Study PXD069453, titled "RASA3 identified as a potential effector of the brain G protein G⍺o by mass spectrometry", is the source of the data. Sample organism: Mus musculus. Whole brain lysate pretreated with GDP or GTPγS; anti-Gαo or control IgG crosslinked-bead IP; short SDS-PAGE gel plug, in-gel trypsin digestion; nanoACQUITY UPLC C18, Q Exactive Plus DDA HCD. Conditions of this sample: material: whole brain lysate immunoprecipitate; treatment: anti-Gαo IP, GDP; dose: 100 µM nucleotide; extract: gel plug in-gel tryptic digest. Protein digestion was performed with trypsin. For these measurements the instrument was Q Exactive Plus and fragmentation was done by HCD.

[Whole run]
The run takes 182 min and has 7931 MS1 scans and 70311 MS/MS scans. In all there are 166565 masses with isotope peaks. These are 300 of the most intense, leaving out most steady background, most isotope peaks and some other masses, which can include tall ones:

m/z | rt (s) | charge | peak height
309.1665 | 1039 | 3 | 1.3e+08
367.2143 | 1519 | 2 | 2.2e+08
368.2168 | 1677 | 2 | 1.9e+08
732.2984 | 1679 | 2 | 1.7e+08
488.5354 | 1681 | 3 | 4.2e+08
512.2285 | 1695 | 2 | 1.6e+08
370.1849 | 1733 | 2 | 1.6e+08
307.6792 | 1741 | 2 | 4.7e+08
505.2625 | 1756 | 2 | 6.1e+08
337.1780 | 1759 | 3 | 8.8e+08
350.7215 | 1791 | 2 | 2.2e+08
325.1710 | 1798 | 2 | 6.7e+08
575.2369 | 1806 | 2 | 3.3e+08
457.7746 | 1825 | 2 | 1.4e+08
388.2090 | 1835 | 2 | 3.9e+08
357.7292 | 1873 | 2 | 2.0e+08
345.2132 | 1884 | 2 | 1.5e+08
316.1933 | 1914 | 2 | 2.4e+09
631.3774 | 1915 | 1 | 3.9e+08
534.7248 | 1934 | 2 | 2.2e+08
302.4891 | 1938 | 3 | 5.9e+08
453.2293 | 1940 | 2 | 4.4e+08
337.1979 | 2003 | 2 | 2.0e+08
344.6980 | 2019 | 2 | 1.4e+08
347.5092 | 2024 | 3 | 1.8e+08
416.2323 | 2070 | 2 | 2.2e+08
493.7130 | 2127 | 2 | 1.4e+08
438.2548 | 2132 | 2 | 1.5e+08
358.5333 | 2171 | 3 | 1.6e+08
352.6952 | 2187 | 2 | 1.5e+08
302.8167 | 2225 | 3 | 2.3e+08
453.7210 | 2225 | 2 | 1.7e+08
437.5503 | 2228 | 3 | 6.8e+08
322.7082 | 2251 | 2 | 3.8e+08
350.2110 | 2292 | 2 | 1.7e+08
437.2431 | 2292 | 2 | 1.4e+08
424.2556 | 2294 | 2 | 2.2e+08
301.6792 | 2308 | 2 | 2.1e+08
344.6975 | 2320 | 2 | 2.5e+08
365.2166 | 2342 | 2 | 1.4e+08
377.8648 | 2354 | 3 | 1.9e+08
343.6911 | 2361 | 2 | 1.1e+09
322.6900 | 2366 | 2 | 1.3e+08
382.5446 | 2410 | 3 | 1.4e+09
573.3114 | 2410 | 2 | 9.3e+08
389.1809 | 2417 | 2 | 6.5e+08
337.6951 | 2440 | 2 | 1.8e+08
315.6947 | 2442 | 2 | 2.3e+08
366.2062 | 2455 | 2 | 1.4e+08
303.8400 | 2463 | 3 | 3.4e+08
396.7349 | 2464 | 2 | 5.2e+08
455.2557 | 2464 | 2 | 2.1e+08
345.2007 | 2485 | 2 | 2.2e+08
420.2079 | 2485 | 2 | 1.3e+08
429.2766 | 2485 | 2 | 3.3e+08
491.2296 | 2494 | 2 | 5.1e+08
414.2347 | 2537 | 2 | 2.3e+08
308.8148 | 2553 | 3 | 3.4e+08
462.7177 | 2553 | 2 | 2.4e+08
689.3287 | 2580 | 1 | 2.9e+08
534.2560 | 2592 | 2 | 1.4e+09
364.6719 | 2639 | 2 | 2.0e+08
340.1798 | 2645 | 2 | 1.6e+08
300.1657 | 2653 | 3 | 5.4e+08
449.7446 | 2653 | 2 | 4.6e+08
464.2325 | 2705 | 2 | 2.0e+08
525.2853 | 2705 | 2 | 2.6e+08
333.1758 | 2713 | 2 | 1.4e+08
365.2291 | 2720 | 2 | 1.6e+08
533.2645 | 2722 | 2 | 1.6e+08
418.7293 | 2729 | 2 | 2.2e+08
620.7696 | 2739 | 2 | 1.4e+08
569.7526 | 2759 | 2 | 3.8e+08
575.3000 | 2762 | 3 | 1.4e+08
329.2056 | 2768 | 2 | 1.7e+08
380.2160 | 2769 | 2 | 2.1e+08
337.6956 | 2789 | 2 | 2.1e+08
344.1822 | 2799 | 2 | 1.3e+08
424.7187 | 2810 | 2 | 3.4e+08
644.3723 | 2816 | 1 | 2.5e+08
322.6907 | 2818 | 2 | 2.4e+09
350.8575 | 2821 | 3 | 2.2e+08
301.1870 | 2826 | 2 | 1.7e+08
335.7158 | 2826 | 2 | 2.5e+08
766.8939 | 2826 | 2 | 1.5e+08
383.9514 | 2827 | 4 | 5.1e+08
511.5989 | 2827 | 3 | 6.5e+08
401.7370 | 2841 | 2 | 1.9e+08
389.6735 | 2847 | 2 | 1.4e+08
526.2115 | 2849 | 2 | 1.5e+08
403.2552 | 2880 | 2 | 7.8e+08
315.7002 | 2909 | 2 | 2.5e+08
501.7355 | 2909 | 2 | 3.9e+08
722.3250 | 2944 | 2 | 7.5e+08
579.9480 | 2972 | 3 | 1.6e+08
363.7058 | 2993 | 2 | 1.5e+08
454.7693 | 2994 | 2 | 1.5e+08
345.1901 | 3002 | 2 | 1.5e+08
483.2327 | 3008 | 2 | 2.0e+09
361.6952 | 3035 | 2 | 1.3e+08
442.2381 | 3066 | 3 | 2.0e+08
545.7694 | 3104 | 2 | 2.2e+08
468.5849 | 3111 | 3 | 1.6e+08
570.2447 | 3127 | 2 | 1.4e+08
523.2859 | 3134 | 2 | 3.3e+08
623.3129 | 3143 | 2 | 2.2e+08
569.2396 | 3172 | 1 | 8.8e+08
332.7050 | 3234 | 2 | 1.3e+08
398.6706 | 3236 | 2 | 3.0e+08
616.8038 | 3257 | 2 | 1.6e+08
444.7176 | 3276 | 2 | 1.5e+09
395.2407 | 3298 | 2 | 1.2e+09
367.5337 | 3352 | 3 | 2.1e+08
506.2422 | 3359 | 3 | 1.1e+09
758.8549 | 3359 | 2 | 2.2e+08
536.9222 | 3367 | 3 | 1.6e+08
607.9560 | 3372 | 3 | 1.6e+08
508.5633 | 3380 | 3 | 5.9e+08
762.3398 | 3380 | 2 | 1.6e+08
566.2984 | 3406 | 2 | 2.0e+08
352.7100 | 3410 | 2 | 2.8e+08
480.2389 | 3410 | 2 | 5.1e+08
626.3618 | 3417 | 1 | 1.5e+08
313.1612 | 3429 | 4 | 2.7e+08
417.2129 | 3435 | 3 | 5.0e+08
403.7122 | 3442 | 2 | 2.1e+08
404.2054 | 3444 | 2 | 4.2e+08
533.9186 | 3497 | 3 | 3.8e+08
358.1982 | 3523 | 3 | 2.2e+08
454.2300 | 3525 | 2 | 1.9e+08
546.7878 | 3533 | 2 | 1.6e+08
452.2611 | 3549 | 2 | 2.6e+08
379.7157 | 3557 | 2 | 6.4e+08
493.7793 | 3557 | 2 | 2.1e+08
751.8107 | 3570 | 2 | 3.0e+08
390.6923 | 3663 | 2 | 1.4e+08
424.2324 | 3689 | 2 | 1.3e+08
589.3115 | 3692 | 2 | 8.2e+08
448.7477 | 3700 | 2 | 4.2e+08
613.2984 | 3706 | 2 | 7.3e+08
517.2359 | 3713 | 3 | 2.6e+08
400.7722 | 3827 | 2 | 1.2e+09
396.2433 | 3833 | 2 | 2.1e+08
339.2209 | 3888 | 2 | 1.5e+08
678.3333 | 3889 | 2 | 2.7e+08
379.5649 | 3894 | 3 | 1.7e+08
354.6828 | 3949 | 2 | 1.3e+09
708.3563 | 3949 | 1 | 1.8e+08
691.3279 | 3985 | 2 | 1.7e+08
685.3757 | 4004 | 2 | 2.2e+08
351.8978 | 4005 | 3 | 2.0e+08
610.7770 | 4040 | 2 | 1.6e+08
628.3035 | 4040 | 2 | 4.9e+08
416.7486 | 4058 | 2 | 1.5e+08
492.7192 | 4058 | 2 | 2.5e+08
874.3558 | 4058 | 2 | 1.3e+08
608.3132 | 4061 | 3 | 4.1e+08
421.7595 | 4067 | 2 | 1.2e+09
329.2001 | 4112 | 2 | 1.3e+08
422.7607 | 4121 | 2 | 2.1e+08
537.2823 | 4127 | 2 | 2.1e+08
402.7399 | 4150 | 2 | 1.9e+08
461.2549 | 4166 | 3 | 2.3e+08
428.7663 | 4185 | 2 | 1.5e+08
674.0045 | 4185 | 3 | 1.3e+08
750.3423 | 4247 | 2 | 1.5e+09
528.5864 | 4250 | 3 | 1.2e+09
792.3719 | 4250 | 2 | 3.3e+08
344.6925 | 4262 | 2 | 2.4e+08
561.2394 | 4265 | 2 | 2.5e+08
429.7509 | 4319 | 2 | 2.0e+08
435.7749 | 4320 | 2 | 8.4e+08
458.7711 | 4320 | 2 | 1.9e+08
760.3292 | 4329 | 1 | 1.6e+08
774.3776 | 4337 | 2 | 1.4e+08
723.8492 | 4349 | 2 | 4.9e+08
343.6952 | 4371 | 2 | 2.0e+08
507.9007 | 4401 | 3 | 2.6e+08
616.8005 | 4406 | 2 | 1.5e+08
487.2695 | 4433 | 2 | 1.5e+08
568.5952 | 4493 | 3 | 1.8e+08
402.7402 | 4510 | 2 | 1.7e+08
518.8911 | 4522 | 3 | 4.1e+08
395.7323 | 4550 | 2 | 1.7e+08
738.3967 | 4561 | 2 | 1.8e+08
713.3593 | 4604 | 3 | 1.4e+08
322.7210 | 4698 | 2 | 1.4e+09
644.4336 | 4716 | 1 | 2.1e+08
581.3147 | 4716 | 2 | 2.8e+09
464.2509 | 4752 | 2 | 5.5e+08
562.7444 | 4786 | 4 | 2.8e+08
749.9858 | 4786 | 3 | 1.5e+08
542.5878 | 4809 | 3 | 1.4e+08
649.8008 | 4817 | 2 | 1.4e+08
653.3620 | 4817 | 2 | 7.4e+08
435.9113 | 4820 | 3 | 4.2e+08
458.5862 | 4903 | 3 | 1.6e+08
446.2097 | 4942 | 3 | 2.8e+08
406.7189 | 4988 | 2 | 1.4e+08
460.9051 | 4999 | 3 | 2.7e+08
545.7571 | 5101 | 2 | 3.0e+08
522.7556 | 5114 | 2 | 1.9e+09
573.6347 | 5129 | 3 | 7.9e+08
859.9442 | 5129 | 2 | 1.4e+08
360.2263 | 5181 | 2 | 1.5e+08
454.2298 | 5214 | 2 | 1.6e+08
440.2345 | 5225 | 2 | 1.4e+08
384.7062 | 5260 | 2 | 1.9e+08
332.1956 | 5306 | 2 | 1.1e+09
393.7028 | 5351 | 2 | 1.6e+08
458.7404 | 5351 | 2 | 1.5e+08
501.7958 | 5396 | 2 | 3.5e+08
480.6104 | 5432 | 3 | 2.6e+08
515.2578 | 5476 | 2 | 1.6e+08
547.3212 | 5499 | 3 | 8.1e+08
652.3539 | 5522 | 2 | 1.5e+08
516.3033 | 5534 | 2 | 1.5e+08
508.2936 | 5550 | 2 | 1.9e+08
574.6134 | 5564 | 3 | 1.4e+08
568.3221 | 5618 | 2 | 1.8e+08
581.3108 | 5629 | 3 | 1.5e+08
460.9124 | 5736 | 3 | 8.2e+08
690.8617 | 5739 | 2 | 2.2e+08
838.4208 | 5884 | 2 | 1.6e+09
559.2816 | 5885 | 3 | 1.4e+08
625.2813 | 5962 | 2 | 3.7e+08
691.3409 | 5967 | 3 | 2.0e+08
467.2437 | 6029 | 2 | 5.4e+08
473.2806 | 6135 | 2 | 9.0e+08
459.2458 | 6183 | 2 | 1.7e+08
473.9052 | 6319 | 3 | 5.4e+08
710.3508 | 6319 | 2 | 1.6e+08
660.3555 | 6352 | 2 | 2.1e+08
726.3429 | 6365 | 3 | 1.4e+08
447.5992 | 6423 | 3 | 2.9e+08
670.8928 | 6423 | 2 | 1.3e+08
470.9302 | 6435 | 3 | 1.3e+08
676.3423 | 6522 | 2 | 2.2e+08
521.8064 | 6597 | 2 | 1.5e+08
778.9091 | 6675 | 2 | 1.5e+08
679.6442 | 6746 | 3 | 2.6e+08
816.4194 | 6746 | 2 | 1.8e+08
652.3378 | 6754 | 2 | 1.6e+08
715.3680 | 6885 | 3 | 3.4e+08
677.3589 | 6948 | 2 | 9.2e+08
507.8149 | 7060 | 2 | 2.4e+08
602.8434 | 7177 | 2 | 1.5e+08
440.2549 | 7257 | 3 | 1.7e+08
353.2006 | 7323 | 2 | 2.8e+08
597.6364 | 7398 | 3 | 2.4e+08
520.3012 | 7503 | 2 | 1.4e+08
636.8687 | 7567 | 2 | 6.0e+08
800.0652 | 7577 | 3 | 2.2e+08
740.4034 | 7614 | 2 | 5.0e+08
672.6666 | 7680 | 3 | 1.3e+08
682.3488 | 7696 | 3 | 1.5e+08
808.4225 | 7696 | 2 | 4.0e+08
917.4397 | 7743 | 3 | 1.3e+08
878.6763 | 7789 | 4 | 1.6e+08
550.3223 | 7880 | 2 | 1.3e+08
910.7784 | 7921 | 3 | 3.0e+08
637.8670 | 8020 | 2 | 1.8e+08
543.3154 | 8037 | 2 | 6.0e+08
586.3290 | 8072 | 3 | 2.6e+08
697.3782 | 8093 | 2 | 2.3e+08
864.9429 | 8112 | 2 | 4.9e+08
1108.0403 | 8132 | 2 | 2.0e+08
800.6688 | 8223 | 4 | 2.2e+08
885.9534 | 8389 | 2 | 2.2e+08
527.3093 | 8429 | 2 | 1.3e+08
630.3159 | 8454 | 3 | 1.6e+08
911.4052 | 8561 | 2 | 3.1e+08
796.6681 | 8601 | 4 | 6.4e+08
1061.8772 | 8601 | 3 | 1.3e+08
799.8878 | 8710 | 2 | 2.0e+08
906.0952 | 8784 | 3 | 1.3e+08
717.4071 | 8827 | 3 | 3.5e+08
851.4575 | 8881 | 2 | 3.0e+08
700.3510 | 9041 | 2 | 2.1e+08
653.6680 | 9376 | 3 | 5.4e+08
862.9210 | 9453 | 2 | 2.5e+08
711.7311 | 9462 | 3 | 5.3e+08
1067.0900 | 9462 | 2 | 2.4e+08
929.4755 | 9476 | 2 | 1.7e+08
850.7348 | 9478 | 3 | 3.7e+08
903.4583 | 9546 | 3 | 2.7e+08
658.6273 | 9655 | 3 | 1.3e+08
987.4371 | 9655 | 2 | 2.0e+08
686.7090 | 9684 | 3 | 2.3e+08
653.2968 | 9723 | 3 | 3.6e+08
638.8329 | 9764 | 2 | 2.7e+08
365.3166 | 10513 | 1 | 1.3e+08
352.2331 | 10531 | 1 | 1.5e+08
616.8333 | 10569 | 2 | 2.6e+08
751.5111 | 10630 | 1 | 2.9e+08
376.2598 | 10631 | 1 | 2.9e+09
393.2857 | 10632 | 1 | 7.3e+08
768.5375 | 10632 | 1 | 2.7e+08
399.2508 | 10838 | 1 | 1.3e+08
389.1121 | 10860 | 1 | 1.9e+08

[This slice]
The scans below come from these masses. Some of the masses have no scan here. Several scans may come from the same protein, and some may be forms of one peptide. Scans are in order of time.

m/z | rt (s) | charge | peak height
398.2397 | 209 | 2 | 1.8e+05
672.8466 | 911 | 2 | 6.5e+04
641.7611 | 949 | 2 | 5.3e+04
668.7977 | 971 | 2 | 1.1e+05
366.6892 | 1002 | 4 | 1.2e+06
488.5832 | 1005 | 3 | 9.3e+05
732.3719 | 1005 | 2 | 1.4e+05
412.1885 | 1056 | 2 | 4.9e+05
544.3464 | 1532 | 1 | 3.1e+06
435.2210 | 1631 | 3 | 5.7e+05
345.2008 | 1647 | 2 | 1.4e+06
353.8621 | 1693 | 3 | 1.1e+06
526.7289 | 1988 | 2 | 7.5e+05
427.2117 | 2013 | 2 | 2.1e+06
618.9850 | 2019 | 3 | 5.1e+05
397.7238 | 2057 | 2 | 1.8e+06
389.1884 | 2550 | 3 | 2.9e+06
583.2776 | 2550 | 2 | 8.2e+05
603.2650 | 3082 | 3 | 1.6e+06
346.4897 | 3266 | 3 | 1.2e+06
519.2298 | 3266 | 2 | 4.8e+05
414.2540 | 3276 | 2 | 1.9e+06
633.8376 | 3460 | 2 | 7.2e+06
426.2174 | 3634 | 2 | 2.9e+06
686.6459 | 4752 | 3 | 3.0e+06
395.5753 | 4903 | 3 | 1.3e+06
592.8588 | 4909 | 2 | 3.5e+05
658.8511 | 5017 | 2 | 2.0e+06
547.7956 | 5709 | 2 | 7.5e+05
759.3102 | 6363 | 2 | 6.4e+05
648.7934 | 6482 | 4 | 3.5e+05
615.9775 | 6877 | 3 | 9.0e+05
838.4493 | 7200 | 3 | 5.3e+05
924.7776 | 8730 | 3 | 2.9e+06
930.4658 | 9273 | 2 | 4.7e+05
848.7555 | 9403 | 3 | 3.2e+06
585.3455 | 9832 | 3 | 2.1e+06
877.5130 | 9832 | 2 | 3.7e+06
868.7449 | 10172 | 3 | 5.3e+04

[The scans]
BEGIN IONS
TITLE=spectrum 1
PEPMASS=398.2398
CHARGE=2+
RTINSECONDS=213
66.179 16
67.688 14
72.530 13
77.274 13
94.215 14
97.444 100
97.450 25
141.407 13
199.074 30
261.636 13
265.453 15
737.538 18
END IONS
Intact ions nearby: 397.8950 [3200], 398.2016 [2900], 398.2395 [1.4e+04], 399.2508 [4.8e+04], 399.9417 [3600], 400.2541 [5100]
Rank 1: no reliable match

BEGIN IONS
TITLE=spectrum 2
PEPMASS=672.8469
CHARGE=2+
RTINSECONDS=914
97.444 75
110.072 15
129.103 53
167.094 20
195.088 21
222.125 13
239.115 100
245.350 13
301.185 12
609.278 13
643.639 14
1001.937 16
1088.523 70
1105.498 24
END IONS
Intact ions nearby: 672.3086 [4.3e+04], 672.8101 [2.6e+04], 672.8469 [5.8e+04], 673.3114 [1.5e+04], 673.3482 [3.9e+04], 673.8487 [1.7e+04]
Rank 1: KQTENARPSGEK (tentative, 60%)
Ions assigned:
ion	m/z
y10	1088.523
y1-H2O	129.103

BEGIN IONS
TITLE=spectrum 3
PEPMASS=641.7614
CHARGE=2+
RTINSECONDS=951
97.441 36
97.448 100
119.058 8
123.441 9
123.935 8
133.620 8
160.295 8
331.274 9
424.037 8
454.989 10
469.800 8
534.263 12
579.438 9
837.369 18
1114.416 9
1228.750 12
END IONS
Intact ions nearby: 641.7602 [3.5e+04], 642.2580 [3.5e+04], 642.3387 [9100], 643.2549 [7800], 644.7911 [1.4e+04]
Rank 1: SGDGESSEGGSSAR (tentative, 60%)
Ions assigned:
ion	m/z
y6	534.263
y9 +SSE	837.369

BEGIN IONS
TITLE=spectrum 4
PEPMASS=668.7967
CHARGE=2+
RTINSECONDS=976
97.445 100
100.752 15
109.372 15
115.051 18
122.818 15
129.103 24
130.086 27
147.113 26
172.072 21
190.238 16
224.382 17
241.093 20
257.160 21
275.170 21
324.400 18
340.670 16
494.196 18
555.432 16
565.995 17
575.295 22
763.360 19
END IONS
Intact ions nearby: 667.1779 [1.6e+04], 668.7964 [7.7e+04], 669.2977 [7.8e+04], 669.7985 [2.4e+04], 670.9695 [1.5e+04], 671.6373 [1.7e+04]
Rank 1: GGGGGSSNSTHYQK (fairly confident, 90%)
Ions assigned:
ion	m/z
y1 +K	147.113
y2 +Q	275.170
y4 +HY	575.295
b2 +GG	115.051
b3 +G	172.072
y1-H2O	129.103
y1-NH3	130.086
y2-H2O	257.160

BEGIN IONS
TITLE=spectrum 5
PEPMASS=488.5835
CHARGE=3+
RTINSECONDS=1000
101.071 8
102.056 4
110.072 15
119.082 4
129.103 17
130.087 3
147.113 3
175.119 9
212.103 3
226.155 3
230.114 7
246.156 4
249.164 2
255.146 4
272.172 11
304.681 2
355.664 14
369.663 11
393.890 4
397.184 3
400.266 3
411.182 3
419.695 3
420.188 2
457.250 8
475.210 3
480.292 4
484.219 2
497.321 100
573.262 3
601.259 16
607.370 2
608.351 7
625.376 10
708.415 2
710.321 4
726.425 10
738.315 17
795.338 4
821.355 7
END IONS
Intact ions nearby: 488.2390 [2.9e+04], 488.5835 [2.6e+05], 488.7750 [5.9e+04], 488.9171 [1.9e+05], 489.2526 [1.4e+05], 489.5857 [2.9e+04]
Rank 1: ADREEHTQPKPR (confident, 99%)
Ions assigned:
ion	m/z
y1 +R	175.119
y2 +P	272.172
y3 +K	400.266
y4 +P	497.321
y4++	249.164
y5 +Q	625.376
y6 +T	726.425
b5	601.259
b6 +H	738.315
b6++	369.663
b7++ +T	420.188
b8++ +Q	484.219
y2-NH3	255.146
y4-NH3	480.292
y5-NH3	608.351
y5-NH3++	304.681
y6-H2O	708.415
b7-H2O	821.355
b7-H2O++	411.182
b8-H2O++	475.210
a5	573.262
a6	710.321
int. TQ-H2O	212.103
int. PK	226.155
int. TQ	230.114
imm(Q)	101.071
imm(E)	102.056
imm(H)	110.072

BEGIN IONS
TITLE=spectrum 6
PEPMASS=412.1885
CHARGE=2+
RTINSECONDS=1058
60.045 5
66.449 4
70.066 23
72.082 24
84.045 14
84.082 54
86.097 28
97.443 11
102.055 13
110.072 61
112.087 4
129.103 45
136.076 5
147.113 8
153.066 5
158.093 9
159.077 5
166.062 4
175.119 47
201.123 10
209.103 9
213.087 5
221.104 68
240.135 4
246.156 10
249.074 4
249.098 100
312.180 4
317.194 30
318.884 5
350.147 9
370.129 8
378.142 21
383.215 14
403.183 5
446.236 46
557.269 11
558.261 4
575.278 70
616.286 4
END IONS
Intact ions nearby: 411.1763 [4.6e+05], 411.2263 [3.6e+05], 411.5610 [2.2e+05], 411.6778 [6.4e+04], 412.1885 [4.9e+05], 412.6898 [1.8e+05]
Rank 1: [Gln->pyro-Glu]-QHEEAAR (confident, 99%)
Ions assigned:
ion	m/z
y1 +R	175.119
y2 +A	246.156
y3 +A	317.194
y4 +E	446.236
y5 +E	575.278
b2 +[Gln->pyro-Glu]-QH	249.098
b3 +E	378.142
y1-NH3	158.093
y5-H2O	557.269
a1	84.045
a2	221.104
a3	350.147
precursor-H2O++	403.183
imm(E)	102.055
imm(H)	110.072
imm(R-NH3)	112.087

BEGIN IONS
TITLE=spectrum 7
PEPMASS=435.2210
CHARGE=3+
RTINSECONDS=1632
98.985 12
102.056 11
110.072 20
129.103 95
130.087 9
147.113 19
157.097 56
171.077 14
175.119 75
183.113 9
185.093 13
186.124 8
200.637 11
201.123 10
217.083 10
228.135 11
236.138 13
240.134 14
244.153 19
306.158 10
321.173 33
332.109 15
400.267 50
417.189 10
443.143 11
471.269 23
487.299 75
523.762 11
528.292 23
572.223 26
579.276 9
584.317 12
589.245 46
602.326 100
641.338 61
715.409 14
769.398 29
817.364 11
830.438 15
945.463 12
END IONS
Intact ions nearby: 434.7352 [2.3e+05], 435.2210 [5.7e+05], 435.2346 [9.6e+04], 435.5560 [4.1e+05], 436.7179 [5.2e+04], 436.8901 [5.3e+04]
Rank 1: KETDDIDSPKR (confident, 99%)
Ions assigned:
ion	m/z
y1 +R	175.119
y3 +PK	400.267
y3++	200.637
y4 +S	487.299
y4++	244.153
y5 +D	602.326
y6 +I	715.409
y7 +D	830.438
y8 +D	945.463
y9++ +T	523.762
b5	589.245
b7 +ID	817.364
y5-H2O	584.317
y10-H2O++	579.276
b2-H2O	240.134
b5-NH3	572.223
int. SP-CO	157.097
int. SP	185.093
int. TD	217.083
int. TDD	332.109
imm(E)	102.056

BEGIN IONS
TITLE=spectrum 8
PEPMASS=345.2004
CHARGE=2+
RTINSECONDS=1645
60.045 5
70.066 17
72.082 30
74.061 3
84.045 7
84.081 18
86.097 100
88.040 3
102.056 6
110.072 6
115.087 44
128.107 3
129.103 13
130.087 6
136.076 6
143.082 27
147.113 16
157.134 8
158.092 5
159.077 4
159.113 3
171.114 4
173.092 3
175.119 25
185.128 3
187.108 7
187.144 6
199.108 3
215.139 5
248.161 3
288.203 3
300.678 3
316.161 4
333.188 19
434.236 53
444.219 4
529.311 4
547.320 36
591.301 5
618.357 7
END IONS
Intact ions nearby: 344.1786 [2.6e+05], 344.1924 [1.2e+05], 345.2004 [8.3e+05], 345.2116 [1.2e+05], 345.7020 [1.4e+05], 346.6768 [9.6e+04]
Rank 1: AALTSAR (confident, 99%)
Ions assigned:
ion	m/z
y1 +R	175.119
y3 +SA	333.188
y4 +T	434.236
y5 +L	547.320
y6 +A	618.357
b2 +AA	143.082
y1-NH3	158.092
y3-NH3	316.161
y5-H2O	529.311
y6-H2O++	300.678
a2	115.087
int. AL-CO	157.134
int. SA	159.077
int. AL	185.128
int. LT-CO	187.144
int. LT	215.139
imm(S)	60.045
imm(T)	74.061
imm(L/I)	86.097

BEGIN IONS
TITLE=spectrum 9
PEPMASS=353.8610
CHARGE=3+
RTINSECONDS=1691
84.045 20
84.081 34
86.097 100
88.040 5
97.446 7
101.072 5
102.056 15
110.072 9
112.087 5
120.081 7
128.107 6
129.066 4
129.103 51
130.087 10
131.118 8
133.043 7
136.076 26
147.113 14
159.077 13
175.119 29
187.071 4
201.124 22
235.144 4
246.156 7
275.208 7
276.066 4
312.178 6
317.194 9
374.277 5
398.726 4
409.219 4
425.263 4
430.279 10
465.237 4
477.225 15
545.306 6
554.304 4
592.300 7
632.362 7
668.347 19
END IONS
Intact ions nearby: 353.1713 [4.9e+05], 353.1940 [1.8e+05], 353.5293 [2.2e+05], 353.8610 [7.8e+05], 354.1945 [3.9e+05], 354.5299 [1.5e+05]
Rank 1: LQDAEEVKK (confident, 99%)
Ions assigned:
ion	m/z
y1 +K	147.113
y2 +K	275.208
y3 +V	374.277
y5 +EE	632.362
y1-H2O	129.103
y1-NH3	130.087
y8-NH3++	465.237
imm(E-H2O)	84.045
imm(K-NH3)	84.081
imm(L/I)	86.097
imm(D)	88.040
imm(Q)	101.072
imm(E)	102.056

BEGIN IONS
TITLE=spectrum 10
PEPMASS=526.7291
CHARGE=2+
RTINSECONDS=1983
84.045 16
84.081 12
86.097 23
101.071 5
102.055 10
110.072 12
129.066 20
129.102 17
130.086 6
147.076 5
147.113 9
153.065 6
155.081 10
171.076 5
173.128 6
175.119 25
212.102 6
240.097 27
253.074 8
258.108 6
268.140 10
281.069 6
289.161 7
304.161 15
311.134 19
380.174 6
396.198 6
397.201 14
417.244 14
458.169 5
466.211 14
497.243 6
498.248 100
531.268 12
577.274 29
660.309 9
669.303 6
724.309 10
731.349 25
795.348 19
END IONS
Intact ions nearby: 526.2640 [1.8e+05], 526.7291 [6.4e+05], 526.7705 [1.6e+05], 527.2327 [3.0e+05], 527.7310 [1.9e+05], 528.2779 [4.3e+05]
Rank 1: EQAM[Oxidation]C[Carbamidomethyl]LER (confident, 99%)
Ions assigned:
ion	m/z
y1 +R	175.119
y2 +E	304.161
y3 +L	417.244
y4 +C[Carbamidomethyl]	577.274
y5 +M[Oxidation]	724.309
y6 +A	795.348
b2 +EQ	258.108
y5-CH4SO	660.309
y6-CH4SO	731.349
b2-H2O	240.097
b3-H2O	311.134
b4-H2O	458.169
a1	102.055
imm(E-H2O)	84.045
imm(L/I)	86.097
imm(Q)	101.071

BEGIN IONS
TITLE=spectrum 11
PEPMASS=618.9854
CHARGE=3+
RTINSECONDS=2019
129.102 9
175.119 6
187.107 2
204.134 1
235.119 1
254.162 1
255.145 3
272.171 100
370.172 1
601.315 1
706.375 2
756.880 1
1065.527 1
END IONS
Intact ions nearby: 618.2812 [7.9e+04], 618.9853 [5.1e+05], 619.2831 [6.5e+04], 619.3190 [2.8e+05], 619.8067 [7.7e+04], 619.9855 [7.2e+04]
Rank 1: DVKPHNVMIDHEHRK (tentative, 60%)
Ions assigned:
ion	m/z
y5	706.375
y8 +MID	1065.527
y12++	756.880
y1-H2O	129.102
a2	187.107

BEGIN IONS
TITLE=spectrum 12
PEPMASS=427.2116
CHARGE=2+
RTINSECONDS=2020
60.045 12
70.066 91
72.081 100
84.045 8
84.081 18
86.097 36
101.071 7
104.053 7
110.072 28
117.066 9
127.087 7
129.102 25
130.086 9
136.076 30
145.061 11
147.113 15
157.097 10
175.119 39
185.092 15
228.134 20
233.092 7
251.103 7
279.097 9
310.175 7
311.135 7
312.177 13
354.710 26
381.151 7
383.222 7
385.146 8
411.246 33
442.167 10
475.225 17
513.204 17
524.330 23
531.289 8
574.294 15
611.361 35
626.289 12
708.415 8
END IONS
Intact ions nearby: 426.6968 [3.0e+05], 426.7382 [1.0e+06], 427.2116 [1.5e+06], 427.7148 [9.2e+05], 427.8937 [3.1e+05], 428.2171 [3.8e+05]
Rank 1: SPPPDGQR (doubtful, 35%)
Ions assigned:
ion	m/z
y1 +R	175.119
y4 +DGQ	475.225
b2 +SP	185.092
a1	60.045
a2	157.097
imm(P)	70.066
imm(Q-NH3)	84.045
imm(Q)	101.071

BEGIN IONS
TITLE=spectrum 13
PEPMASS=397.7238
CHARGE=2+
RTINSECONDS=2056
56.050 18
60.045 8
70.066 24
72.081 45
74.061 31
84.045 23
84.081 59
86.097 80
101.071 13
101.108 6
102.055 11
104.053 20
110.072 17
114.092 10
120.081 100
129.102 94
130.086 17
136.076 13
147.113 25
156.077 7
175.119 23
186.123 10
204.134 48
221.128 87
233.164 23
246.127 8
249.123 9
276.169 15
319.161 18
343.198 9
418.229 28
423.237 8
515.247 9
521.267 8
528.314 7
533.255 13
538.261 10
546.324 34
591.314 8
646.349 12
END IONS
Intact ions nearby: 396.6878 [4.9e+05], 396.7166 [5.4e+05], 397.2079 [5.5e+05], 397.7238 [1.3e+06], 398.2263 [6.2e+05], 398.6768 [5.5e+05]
Rank 1: TFKVDGK (confident, 99%)
Ions assigned:
ion	m/z
y1 +K	147.113
y2 +G	204.134
y3 +D	319.161
y4 +V	418.229
y5 +K	546.324
b2 +TF	249.123
b5 +KVD	591.314
y1-H2O	129.102
y1-NH3	130.086
y2-H2O	186.123
y5-H2O	528.314
a1	74.061
a2	221.128
int. FK	276.169
int. KVD	343.198
imm(V)	72.081
imm(K-NH3)	84.081
imm(K)	101.108
imm(F)	120.081

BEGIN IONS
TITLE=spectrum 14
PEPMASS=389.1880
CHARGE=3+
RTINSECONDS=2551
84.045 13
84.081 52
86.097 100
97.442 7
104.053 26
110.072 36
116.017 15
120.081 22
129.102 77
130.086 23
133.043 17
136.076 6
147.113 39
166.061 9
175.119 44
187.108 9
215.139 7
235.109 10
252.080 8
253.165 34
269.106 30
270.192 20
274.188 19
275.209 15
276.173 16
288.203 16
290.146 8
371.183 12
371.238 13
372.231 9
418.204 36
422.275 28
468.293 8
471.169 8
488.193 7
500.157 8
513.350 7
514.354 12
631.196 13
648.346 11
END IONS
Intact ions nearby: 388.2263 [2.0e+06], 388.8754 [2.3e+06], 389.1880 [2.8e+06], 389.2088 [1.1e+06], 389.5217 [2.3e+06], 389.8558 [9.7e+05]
Rank 1: MHSDC[Carbamidomethyl]IFKK (confident, 99%)
Ions assigned:
ion	m/z
y1 +K	147.113
y2 +K	275.209
y3 +F	422.275
b2 +MH	269.106
b4 +SD	471.169
b5 +C[Carbamidomethyl]	631.196
y1-H2O	129.102
y1-NH3	130.086
int. FK	276.173
int. HSDC[Carbamidomethyl]	500.157
imm(K-NH3)	84.081
imm(L/I)	86.097
imm(M)	104.053
imm(H)	110.072
imm(F)	120.081
imm(C(cam))	133.043

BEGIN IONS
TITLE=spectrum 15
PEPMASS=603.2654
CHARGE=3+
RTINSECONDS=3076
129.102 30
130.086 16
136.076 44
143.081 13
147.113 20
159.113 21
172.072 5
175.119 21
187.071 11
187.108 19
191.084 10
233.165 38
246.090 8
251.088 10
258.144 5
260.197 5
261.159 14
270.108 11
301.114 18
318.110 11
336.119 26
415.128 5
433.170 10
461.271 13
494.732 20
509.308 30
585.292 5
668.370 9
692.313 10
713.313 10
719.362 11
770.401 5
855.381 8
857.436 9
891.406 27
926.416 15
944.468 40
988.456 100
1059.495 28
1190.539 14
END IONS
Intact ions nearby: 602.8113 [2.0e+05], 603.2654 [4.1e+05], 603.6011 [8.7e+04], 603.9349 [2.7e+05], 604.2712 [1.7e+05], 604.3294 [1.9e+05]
Rank 1: VSMNGEMAPGDEEGKEK (confident, 99%)
Ions assigned:
ion	m/z
y1 +K	147.113
y4 +GKE	461.271
y6 +EE	719.362
y8 +GD	891.406
y9 +P	988.456
y9++	494.732
y10 +A	1059.495
y11 +M	1190.539
b2 +VS	187.108
y1-H2O	129.102
y1-NH3	130.086
y2-H2O	258.144
a2	159.113
int. NG	172.072
int. GE	187.071
int. MN	246.090
int. PGD	270.108
int. NGE	301.114
int. GEM	318.110

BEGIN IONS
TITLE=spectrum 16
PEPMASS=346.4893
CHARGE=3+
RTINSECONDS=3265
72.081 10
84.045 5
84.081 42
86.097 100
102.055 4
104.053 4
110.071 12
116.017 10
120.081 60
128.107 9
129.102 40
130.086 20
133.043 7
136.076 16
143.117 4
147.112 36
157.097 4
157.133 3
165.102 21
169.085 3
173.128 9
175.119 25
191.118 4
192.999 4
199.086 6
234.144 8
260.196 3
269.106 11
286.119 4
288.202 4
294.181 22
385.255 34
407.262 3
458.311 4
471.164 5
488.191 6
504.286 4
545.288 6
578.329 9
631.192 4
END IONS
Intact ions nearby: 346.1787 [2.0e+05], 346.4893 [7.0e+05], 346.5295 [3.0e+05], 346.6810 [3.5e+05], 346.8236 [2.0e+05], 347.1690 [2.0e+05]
Against scan 14, the neutral mass is about 128.10 Da lighter. Shared peaks include scan 14's b2, b4, b5 and y1. Shifted by that mass: that scan's y3 to 294.181 (y2 here).
Rank 1: MHSDC[Carbamidomethyl]IFK (confident, 99%)
Ions assigned:
ion	m/z
y1 +K	147.112
y2 +F	294.181
y3 +I	407.262
b2 +MH	269.106
b4 +SD	471.164
b5 +C[Carbamidomethyl]	631.192
y1-H2O	129.102
y1-NH3	130.086
imm(K-NH3)	84.081
imm(L/I)	86.097
imm(M)	104.053
imm(H)	110.071
imm(F)	120.081
imm(C(cam))	133.043

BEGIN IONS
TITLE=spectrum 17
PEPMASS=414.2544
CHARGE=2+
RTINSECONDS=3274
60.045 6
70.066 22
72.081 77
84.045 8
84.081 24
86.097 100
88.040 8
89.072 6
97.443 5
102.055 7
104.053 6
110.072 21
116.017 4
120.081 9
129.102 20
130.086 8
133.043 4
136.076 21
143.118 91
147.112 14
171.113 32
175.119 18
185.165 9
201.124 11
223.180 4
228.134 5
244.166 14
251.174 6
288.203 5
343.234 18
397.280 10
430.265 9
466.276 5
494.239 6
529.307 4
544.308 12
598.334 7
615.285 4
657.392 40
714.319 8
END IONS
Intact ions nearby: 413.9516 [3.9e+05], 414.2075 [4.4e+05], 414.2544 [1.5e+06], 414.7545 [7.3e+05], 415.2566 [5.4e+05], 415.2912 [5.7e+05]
Rank 1: AVLNSPVK (confident, 99%)
Ions assigned:
ion	m/z
y1 +K	147.112
y3 +PV	343.234
y4 +S	430.265
y5 +N	544.308
y6 +L	657.392
b2 +AV	171.113
y1-H2O	129.102
y1-NH3	130.086
a2	143.118
int. LN	228.134
imm(S)	60.045
imm(P)	70.066
imm(V)	72.081
imm(K-NH3)	84.081
imm(L/I)	86.097

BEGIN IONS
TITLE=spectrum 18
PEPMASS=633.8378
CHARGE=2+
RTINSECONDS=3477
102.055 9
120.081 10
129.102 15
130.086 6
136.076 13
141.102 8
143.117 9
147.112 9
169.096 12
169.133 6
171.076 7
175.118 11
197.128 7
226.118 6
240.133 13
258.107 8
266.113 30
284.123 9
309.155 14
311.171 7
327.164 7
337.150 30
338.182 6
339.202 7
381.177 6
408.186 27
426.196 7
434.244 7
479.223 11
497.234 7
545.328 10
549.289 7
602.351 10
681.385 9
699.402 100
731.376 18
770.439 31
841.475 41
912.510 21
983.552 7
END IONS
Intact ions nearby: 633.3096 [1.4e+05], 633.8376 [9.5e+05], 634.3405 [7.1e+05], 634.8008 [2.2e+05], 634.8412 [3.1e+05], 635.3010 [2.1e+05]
Rank 1: EGPAAAAPGPSLTK (confident, 99%)
Ions assigned:
ion	m/z
y1 +K	147.112
y5	545.328
y6 +G	602.351
y7 +P	699.402
y8 +A	770.439
y9 +A	841.475
y10 +A	912.510
y11 +A	983.552
b3 +EGP	284.123
b5 +AA	426.196
b6 +A	497.234
y1-H2O	129.102
y1-NH3	130.086
y7-H2O	681.385
b3-H2O	266.113
b4-H2O	337.150
b5-H2O	408.186
b6-H2O	479.223
a1	102.055
int. PA-CO	141.102
int. PA	169.096
int. GPA	226.118
int. PAA	240.133
int. PAAA	311.171

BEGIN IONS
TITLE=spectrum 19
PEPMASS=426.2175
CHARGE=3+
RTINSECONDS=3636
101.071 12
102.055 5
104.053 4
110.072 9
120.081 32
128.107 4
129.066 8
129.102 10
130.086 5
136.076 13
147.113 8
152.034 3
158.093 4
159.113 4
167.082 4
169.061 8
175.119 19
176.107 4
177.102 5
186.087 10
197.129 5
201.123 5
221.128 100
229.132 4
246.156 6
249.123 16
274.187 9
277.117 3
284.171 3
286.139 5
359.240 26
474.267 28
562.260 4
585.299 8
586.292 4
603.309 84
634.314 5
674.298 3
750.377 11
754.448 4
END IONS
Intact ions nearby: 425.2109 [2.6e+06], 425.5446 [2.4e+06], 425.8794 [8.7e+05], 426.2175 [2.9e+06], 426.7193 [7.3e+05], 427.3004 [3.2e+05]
Rank 1: GQLGDAVSGTDVR with an M+2 precursor (leaning, 75%)
Ions assigned:
ion	m/z
y1 +R	175.119
y2 +V	274.187
y6	634.314
b2 +GQ	186.087
b2-NH3	169.061
a2	158.093
imm(Q)	101.071

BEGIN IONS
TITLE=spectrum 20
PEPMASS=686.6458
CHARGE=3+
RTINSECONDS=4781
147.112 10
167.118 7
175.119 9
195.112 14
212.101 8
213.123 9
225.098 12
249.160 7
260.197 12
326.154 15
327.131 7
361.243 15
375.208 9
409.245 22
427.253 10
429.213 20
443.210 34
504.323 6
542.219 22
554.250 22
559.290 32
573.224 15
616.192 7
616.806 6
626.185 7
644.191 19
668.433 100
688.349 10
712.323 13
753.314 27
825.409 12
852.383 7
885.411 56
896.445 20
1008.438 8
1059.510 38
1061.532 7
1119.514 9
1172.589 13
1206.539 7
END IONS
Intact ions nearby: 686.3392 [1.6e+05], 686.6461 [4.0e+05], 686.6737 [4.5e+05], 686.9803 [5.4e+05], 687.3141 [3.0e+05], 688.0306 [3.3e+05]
Rank 1: SHSTEPNVSSFPNDPSPMK (confident, 99%)
Ions assigned:
ion	m/z
y1 +K	147.112
y3 +PM	375.208
y5 +PS	559.290
y8 +PND	885.411
y8++	443.210
y10 +SF	1119.514
y11 +S	1206.539
b2 +SH	225.098
b5 +STE	542.219
b7 +PN	753.314
b8 +V	852.383
b10-H2O	1008.438
int. PND	327.131

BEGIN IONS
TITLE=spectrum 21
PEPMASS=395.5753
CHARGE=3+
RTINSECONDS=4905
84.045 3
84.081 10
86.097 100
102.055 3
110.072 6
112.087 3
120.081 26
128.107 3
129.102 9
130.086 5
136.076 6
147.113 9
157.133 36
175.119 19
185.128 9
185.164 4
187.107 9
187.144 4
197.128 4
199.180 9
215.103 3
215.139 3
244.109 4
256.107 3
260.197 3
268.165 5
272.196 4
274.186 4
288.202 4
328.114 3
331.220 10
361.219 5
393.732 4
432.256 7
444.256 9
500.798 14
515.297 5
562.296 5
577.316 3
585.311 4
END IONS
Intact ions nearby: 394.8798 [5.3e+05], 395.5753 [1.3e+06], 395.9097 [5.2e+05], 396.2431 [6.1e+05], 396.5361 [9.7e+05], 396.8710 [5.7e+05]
Rank 1: AIITALGVDRR (confident, 99%)
Ions assigned:
ion	m/z
y1 +R	175.119
y2 +R	331.220
y7++	393.732
y8++ +T	444.256
y9++ +I	500.798
b2 +AI	185.128
y5-NH3	585.311
a2	157.133
int. VD-CO	187.107
int. IT-CO	187.144
int. IT-H2O	197.128
int. VD	215.103
int. IT	215.139
imm(L/I)	86.097
imm(R-NH3)	112.087

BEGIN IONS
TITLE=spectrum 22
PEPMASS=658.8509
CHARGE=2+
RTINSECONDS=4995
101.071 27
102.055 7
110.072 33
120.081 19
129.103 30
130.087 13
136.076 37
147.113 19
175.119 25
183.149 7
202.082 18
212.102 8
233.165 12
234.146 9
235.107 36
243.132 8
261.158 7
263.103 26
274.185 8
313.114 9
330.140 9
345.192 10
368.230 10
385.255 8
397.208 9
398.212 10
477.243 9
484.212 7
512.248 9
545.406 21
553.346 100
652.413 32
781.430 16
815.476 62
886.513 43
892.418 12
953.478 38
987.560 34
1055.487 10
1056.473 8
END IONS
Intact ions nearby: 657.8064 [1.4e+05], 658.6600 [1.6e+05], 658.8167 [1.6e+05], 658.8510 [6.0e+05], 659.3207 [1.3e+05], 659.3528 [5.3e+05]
Rank 1: SNQTAYVPAPLR (confident, 99%)
Ions assigned:
ion	m/z
y1 +R	175.119
y3 +PL	385.255
y5 +PA	553.346
y6 +V	652.413
y7 +Y	815.476
y8 +A	886.513
y9 +T	987.560
b2 +SN	202.082
b3 +Q	330.140
y3-NH3	368.230
b3-NH3	313.114
b5-H2O	484.212
int. AY	235.107
imm(Q)	101.071
imm(Y)	136.076

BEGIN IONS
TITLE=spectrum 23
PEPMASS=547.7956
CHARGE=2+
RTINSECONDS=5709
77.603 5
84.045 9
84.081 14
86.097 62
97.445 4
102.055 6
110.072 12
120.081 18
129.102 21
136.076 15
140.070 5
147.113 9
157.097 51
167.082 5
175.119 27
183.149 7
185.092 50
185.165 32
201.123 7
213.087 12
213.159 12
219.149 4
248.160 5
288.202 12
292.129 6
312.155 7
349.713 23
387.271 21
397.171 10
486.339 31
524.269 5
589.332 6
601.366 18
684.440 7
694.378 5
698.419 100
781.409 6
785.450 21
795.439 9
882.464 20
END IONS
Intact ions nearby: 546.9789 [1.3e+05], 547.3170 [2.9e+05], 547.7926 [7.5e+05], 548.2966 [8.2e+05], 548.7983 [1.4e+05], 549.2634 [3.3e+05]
Rank 1: [Gln->pyro-Glu]-QTPSPDVVLR (confident, 99%)
Ions assigned:
ion	m/z
y1 +R	175.119
y2 +L	288.202
y3 +V	387.271
y4 +V	486.339
y5 +D	601.366
y6 +P	698.419
y6++	349.713
y7 +S	785.450
b2 +[Gln->pyro-Glu]-QT	213.087
b4 +PS	397.171
b3-H2O	292.129
a1	84.045
a2	185.092
int. VL-CO	185.165
int. VL	213.159
int. PDV	312.155
imm(L/I)	86.097

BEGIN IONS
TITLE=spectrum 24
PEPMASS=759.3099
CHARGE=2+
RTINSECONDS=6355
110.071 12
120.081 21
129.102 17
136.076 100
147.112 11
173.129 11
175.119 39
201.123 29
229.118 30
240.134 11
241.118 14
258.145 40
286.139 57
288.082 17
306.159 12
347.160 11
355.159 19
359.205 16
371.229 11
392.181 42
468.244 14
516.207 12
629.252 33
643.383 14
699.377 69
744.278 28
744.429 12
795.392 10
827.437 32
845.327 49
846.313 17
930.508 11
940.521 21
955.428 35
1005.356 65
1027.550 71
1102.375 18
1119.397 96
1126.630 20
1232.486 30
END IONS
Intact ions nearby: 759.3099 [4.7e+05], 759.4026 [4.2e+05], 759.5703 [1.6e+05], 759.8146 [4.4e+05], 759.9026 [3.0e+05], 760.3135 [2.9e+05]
Rank 1: N[Deamidated]GLLNC[Carbamidomethyl]TDC[Carbamidomethyl]YMR (fairly confident, 95%)
Ions assigned:
ion	m/z
y1 +R	175.119
y2 +M	306.159
y4 +C[Carbamidomethyl]Y	629.252
y5 +D	744.278
y6 +T	845.327
y7 +C[Carbamidomethyl]	1005.356
y8 +N	1119.397
y9 +L	1232.486
b3 +N[Deamidated]GL	286.139
y8-NH3	1102.375
a3	258.145
imm(Y)	136.076

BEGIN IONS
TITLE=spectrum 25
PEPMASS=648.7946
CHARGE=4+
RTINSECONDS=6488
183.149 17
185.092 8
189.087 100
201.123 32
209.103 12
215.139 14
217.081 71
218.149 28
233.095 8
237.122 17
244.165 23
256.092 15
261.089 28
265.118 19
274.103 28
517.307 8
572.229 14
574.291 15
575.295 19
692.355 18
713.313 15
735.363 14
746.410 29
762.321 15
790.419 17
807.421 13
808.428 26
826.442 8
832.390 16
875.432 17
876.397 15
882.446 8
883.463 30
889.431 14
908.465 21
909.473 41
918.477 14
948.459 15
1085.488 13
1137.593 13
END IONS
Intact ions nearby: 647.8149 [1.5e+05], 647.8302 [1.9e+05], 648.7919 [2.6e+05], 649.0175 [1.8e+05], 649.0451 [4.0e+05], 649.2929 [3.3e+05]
Rank 1: SEMEMAHLYSLC[Carbamidomethyl]DAAHAQTEVAK (tentative, 60%)
Ions assigned:
ion	m/z
y2 +AK	218.149
y7	746.410
y8 +H	883.463
y15++	832.390
b2 +SE	217.081
y2-NH3	201.123
y17-H2O++	948.459
a2	189.087

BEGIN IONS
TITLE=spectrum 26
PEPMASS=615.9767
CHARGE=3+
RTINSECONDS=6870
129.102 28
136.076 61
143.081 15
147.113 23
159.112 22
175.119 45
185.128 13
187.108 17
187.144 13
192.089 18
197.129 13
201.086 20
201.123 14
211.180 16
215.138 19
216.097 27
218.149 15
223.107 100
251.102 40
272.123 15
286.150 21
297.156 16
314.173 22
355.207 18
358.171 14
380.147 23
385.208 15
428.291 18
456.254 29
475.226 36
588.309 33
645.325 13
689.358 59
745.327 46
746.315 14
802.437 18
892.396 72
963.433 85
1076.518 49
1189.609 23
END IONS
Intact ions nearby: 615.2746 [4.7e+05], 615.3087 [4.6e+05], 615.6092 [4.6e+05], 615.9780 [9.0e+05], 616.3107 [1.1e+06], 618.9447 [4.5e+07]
Rank 1: VSQAAAELLAFC[Carbamidomethyl]ETHAK (confident, 99%)
Ions assigned:
ion	m/z
y1 +K	147.113
y2 +A	218.149
y3 +H	355.207
y4 +T	456.254
y6 +C[Carbamidomethyl]E	745.327
y7 +F	892.396
y8 +A	963.433
y9 +L	1076.518
y10 +L	1189.609
b2 +VS	187.108
y1-H2O	129.102
y2-NH3	201.123
b3-H2O	297.156
a2	159.112
int. AAE	272.123
int. AEL	314.173
int. SQAA	358.171
int. AAEL	385.208

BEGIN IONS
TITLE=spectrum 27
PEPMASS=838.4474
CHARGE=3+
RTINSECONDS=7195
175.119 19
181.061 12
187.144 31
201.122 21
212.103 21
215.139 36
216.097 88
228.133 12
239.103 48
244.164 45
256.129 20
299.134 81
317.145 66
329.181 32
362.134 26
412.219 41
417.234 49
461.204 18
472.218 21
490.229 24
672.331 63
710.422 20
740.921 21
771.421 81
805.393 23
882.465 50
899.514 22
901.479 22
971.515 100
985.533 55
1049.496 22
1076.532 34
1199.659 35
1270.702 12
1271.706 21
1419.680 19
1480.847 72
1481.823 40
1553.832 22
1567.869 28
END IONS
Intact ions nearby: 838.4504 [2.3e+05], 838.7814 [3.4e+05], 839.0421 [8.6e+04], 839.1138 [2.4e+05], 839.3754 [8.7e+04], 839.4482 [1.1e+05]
Rank 1: SQTLNPASFSPLATQAKPEKPSTL (fairly confident, 90%)
Ions assigned:
ion	m/z
y4	417.234
y7 +PEK	771.421
y8 +K	899.514
y11 +TQA	1199.659
y12 +A	1270.702
y14 +PL	1480.847
y14++	740.921
y15 +S	1567.869
y17++ +SF	901.479
y19++ +PA	985.533
b2 +SQ	216.097
b3 +T	317.145
y2-H2O	215.139
y6-NH3++	329.181
b3-H2O	299.134
b4-H2O	412.219
int. NP	212.103
int. LN	228.133
int. PAS	256.129
int. PASFS	490.229

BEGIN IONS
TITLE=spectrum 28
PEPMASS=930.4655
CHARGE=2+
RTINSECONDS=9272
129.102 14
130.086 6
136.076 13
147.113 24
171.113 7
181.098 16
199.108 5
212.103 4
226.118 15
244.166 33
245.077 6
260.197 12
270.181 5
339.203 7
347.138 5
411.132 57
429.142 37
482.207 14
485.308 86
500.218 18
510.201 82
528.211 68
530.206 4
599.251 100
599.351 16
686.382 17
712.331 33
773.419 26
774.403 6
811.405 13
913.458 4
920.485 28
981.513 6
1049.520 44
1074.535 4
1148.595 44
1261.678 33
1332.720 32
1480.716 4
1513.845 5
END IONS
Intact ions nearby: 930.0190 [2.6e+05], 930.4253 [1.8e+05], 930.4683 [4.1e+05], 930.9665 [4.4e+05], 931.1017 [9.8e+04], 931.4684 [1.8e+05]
Rank 1: C[Pyro-carbamidomethyl]SPTVALVEFSSNPQLK (leaning, 70%)
Ions assigned:
ion	m/z
y1 +K	147.113
y2 +L	260.197
y4 +PQ	485.308
y5 +N	599.351
y6 +S	686.382
y7 +S	773.419
y8 +F	920.485
y9 +E	1049.520
y10 +V	1148.595
y11 +L	1261.678
y12 +A	1332.720
b4	429.142
b5 +V	528.211
b6 +A	599.251
b7 +L	712.331
b8 +V	811.405
y1-H2O	129.102
y1-NH3	130.086
b4-H2O	411.132
b5-H2O	510.201
a5	500.218
int. VA	171.113
int. PT-H2O	181.098
int. PT	199.108
int. NP	212.103
int. PQ	226.118
int. PQL	339.203

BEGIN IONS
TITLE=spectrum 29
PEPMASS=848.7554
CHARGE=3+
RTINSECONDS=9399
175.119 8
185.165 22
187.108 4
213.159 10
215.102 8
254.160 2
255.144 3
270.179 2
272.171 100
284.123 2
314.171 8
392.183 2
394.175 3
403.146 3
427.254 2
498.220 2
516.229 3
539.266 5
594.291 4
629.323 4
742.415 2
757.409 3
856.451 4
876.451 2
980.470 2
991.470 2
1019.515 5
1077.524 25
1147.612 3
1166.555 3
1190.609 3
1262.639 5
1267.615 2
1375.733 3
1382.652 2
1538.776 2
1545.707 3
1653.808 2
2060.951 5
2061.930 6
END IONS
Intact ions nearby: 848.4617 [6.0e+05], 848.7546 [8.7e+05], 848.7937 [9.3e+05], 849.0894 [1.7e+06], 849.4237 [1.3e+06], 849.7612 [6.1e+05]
Rank 1: VLGTEDLYDYIDKYNIELDPR (confident, 99%)
Ions assigned:
ion	m/z
y1 +R	175.119
y2 +P	272.171
y5 +ELD	629.323
y6 +I	742.415
y7 +N	856.451
y8 +Y	1019.515
y9 +K	1147.612
y10 +D	1262.639
y11 +I	1375.733
y12 +Y	1538.776
y13 +D	1653.808
y19++	1166.555
b2 +VL	213.159
b3 +G	270.179
y2-H2O	254.160
y2-NH3	255.144
a2	185.165
int. DLY	392.183
int. GTED	403.146

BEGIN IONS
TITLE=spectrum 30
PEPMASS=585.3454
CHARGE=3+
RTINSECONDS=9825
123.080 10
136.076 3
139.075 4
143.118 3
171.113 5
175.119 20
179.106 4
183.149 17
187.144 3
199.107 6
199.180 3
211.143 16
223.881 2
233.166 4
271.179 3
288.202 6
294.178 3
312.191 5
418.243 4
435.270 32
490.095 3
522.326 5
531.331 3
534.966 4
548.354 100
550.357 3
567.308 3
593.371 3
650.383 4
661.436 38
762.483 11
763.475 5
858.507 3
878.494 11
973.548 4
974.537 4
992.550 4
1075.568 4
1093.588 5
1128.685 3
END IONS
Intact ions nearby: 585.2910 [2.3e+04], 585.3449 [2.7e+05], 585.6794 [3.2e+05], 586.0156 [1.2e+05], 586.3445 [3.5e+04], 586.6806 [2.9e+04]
Rank 1: LPTPIAGLDNTILFLR (confident, 99%)
Ions assigned:
ion	m/z
y1 +R	175.119
y2 +L	288.202
y3 +F	435.270
y4 +L	548.354
y5 +I	661.436
y6 +T	762.483
b2 +LP	211.143
b3 +T	312.191
b5 +PI	522.326
b6 +A	593.371
b7 +G	650.383
b8 +L	763.475
b9 +D	878.494
b10 +N	992.550
b11 +T	1093.588
y2-NH3	271.179
y3-NH3	418.243
y4-NH3	531.331
y7-H2O	858.507
y8-H2O	973.548
b3-H2O	294.178
b10-H2O	974.537
b11-H2O	1075.568
a2	183.149
int. GL-CO	143.118
int. GL	171.113
int. PT	199.107

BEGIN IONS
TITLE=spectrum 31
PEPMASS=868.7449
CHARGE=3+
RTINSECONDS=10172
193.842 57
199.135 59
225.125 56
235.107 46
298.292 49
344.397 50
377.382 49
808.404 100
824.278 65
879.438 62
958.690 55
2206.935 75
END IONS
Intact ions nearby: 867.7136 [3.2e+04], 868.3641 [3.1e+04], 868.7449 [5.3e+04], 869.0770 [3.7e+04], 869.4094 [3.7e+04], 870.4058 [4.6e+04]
Rank 1: no confident match

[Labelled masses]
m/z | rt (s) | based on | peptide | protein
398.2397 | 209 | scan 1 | no label | -
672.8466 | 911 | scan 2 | KQTENARPSGEK (uncertain) | Lima1, if the peptide is right
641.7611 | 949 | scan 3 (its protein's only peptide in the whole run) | SGDGESSEGGSSAR (uncertain) | Speg, if the peptide is right (rests on one peptide)
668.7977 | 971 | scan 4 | GGGGGSSNSTHYQK | Kif5c
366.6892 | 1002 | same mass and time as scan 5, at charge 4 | ADREEHTQPKPR | Lima1
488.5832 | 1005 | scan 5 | ADREEHTQPKPR | Lima1
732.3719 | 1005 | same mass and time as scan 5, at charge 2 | ADREEHTQPKPR | Lima1
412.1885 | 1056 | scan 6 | [Gln->pyro-Glu]-QHEEAAR | Afdn
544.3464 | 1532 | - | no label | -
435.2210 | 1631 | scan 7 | KETDDIDSPKR | Limch1
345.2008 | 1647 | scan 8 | AALTSAR | Psmd11
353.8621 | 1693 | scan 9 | LQDAEEVKK | Kif5c
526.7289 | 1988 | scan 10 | EQAM[Oxidation]C[Carbamidomethyl]LER | Adcyap1r1
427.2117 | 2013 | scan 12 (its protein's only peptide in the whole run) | SPPPDGQR (only a guess) | Snx21, if the peptide is right (rests on one peptide)
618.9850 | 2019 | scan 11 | DVKPHNVMIDHEHRK (uncertain) | Csnk2a1, if the peptide is right
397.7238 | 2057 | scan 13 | TFKVDGK | Limch1
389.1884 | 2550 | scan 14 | MHSDC[Carbamidomethyl]IFKK | Adcyap1r1
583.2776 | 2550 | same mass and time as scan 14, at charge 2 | MHSDC[Carbamidomethyl]IFKK | Adcyap1r1
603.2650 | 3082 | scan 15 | VSMNGEMAPGDEEGKEK | Limch1
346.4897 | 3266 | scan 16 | MHSDC[Carbamidomethyl]IFK | Adcyap1r1
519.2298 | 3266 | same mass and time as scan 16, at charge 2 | MHSDC[Carbamidomethyl]IFK | Adcyap1r1
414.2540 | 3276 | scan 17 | AVLNSPVK | Sec24c
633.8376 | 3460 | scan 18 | EGPAAAAPGPSLTK | Limch1
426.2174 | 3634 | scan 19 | GQLGDAVSGTDVR with an M+2 precursor (uncertain) | Limch1, if the peptide is right
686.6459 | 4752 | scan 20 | SHSTEPNVSSFPNDPSPMK | Limch1
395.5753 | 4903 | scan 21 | AIITALGVDRR | Gcn1
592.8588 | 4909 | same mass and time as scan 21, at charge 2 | AIITALGVDRR | Gcn1
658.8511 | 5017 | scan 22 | SNQTAYVPAPLR | Limch1
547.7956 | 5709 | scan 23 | [Gln->pyro-Glu]-QTPSPDVVLR | Limch1
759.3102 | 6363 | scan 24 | N[Deamidated]GLLNC[Carbamidomethyl]TDC[Carbamidomethyl]YMR | Limch1
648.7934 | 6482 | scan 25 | SEMEMAHLYSLC[Carbamidomethyl]DAAHAQTEVAK (uncertain) | Tomm70, if the peptide is right
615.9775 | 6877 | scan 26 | VSQAAAELLAFC[Carbamidomethyl]ETHAK | Gng8
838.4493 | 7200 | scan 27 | SQTLNPASFSPLATQAKPEKPSTL | Afdn
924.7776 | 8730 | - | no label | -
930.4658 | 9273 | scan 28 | C[Pyro-carbamidomethyl]SPTVALVEFSSNPQLK (uncertain) | Limch1, if the peptide is right
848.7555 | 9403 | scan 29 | VLGTEDLYDYIDKYNIELDPR | Csnk2a1
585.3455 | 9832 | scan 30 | LPTPIAGLDNTILFLR | Limch1
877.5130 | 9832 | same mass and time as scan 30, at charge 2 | LPTPIAGLDNTILFLR | Limch1
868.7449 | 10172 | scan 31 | no label | -

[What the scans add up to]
- Scans 4 and 9: 2 peptides of Kinesin heavy chain isoform 5C (Kif5c, P28738). These scans cover residues 692-700 and 943-956 of its 956 residues.
- Scans 6 and 27: 2 peptides of Afadin (Afdn, Q9QZQ1). These scans cover residues 1445-1468 and 1665-1671 of its 1820 residues.
- Scans 7, 13, 15, 18, 20, 22, 23, 24 and 30: 9 peptides of LIM and calponin homology domains-containing protein 1 (Limch1, Q3UH68). These scans cover residues 72-87, 162-172, 214-223, 274-285, 469-487, 553-590 and 1036-1047 of its 1057 residues. Scans 19 and 28 may belong here too.
- Scans 10, 14 and 16: 3 peptides of Pituitary adenylate cyclase-activating polypeptide type I receptor (Adcyap1r1, P70205). These scans cover residues 21-37 of its 496 residues.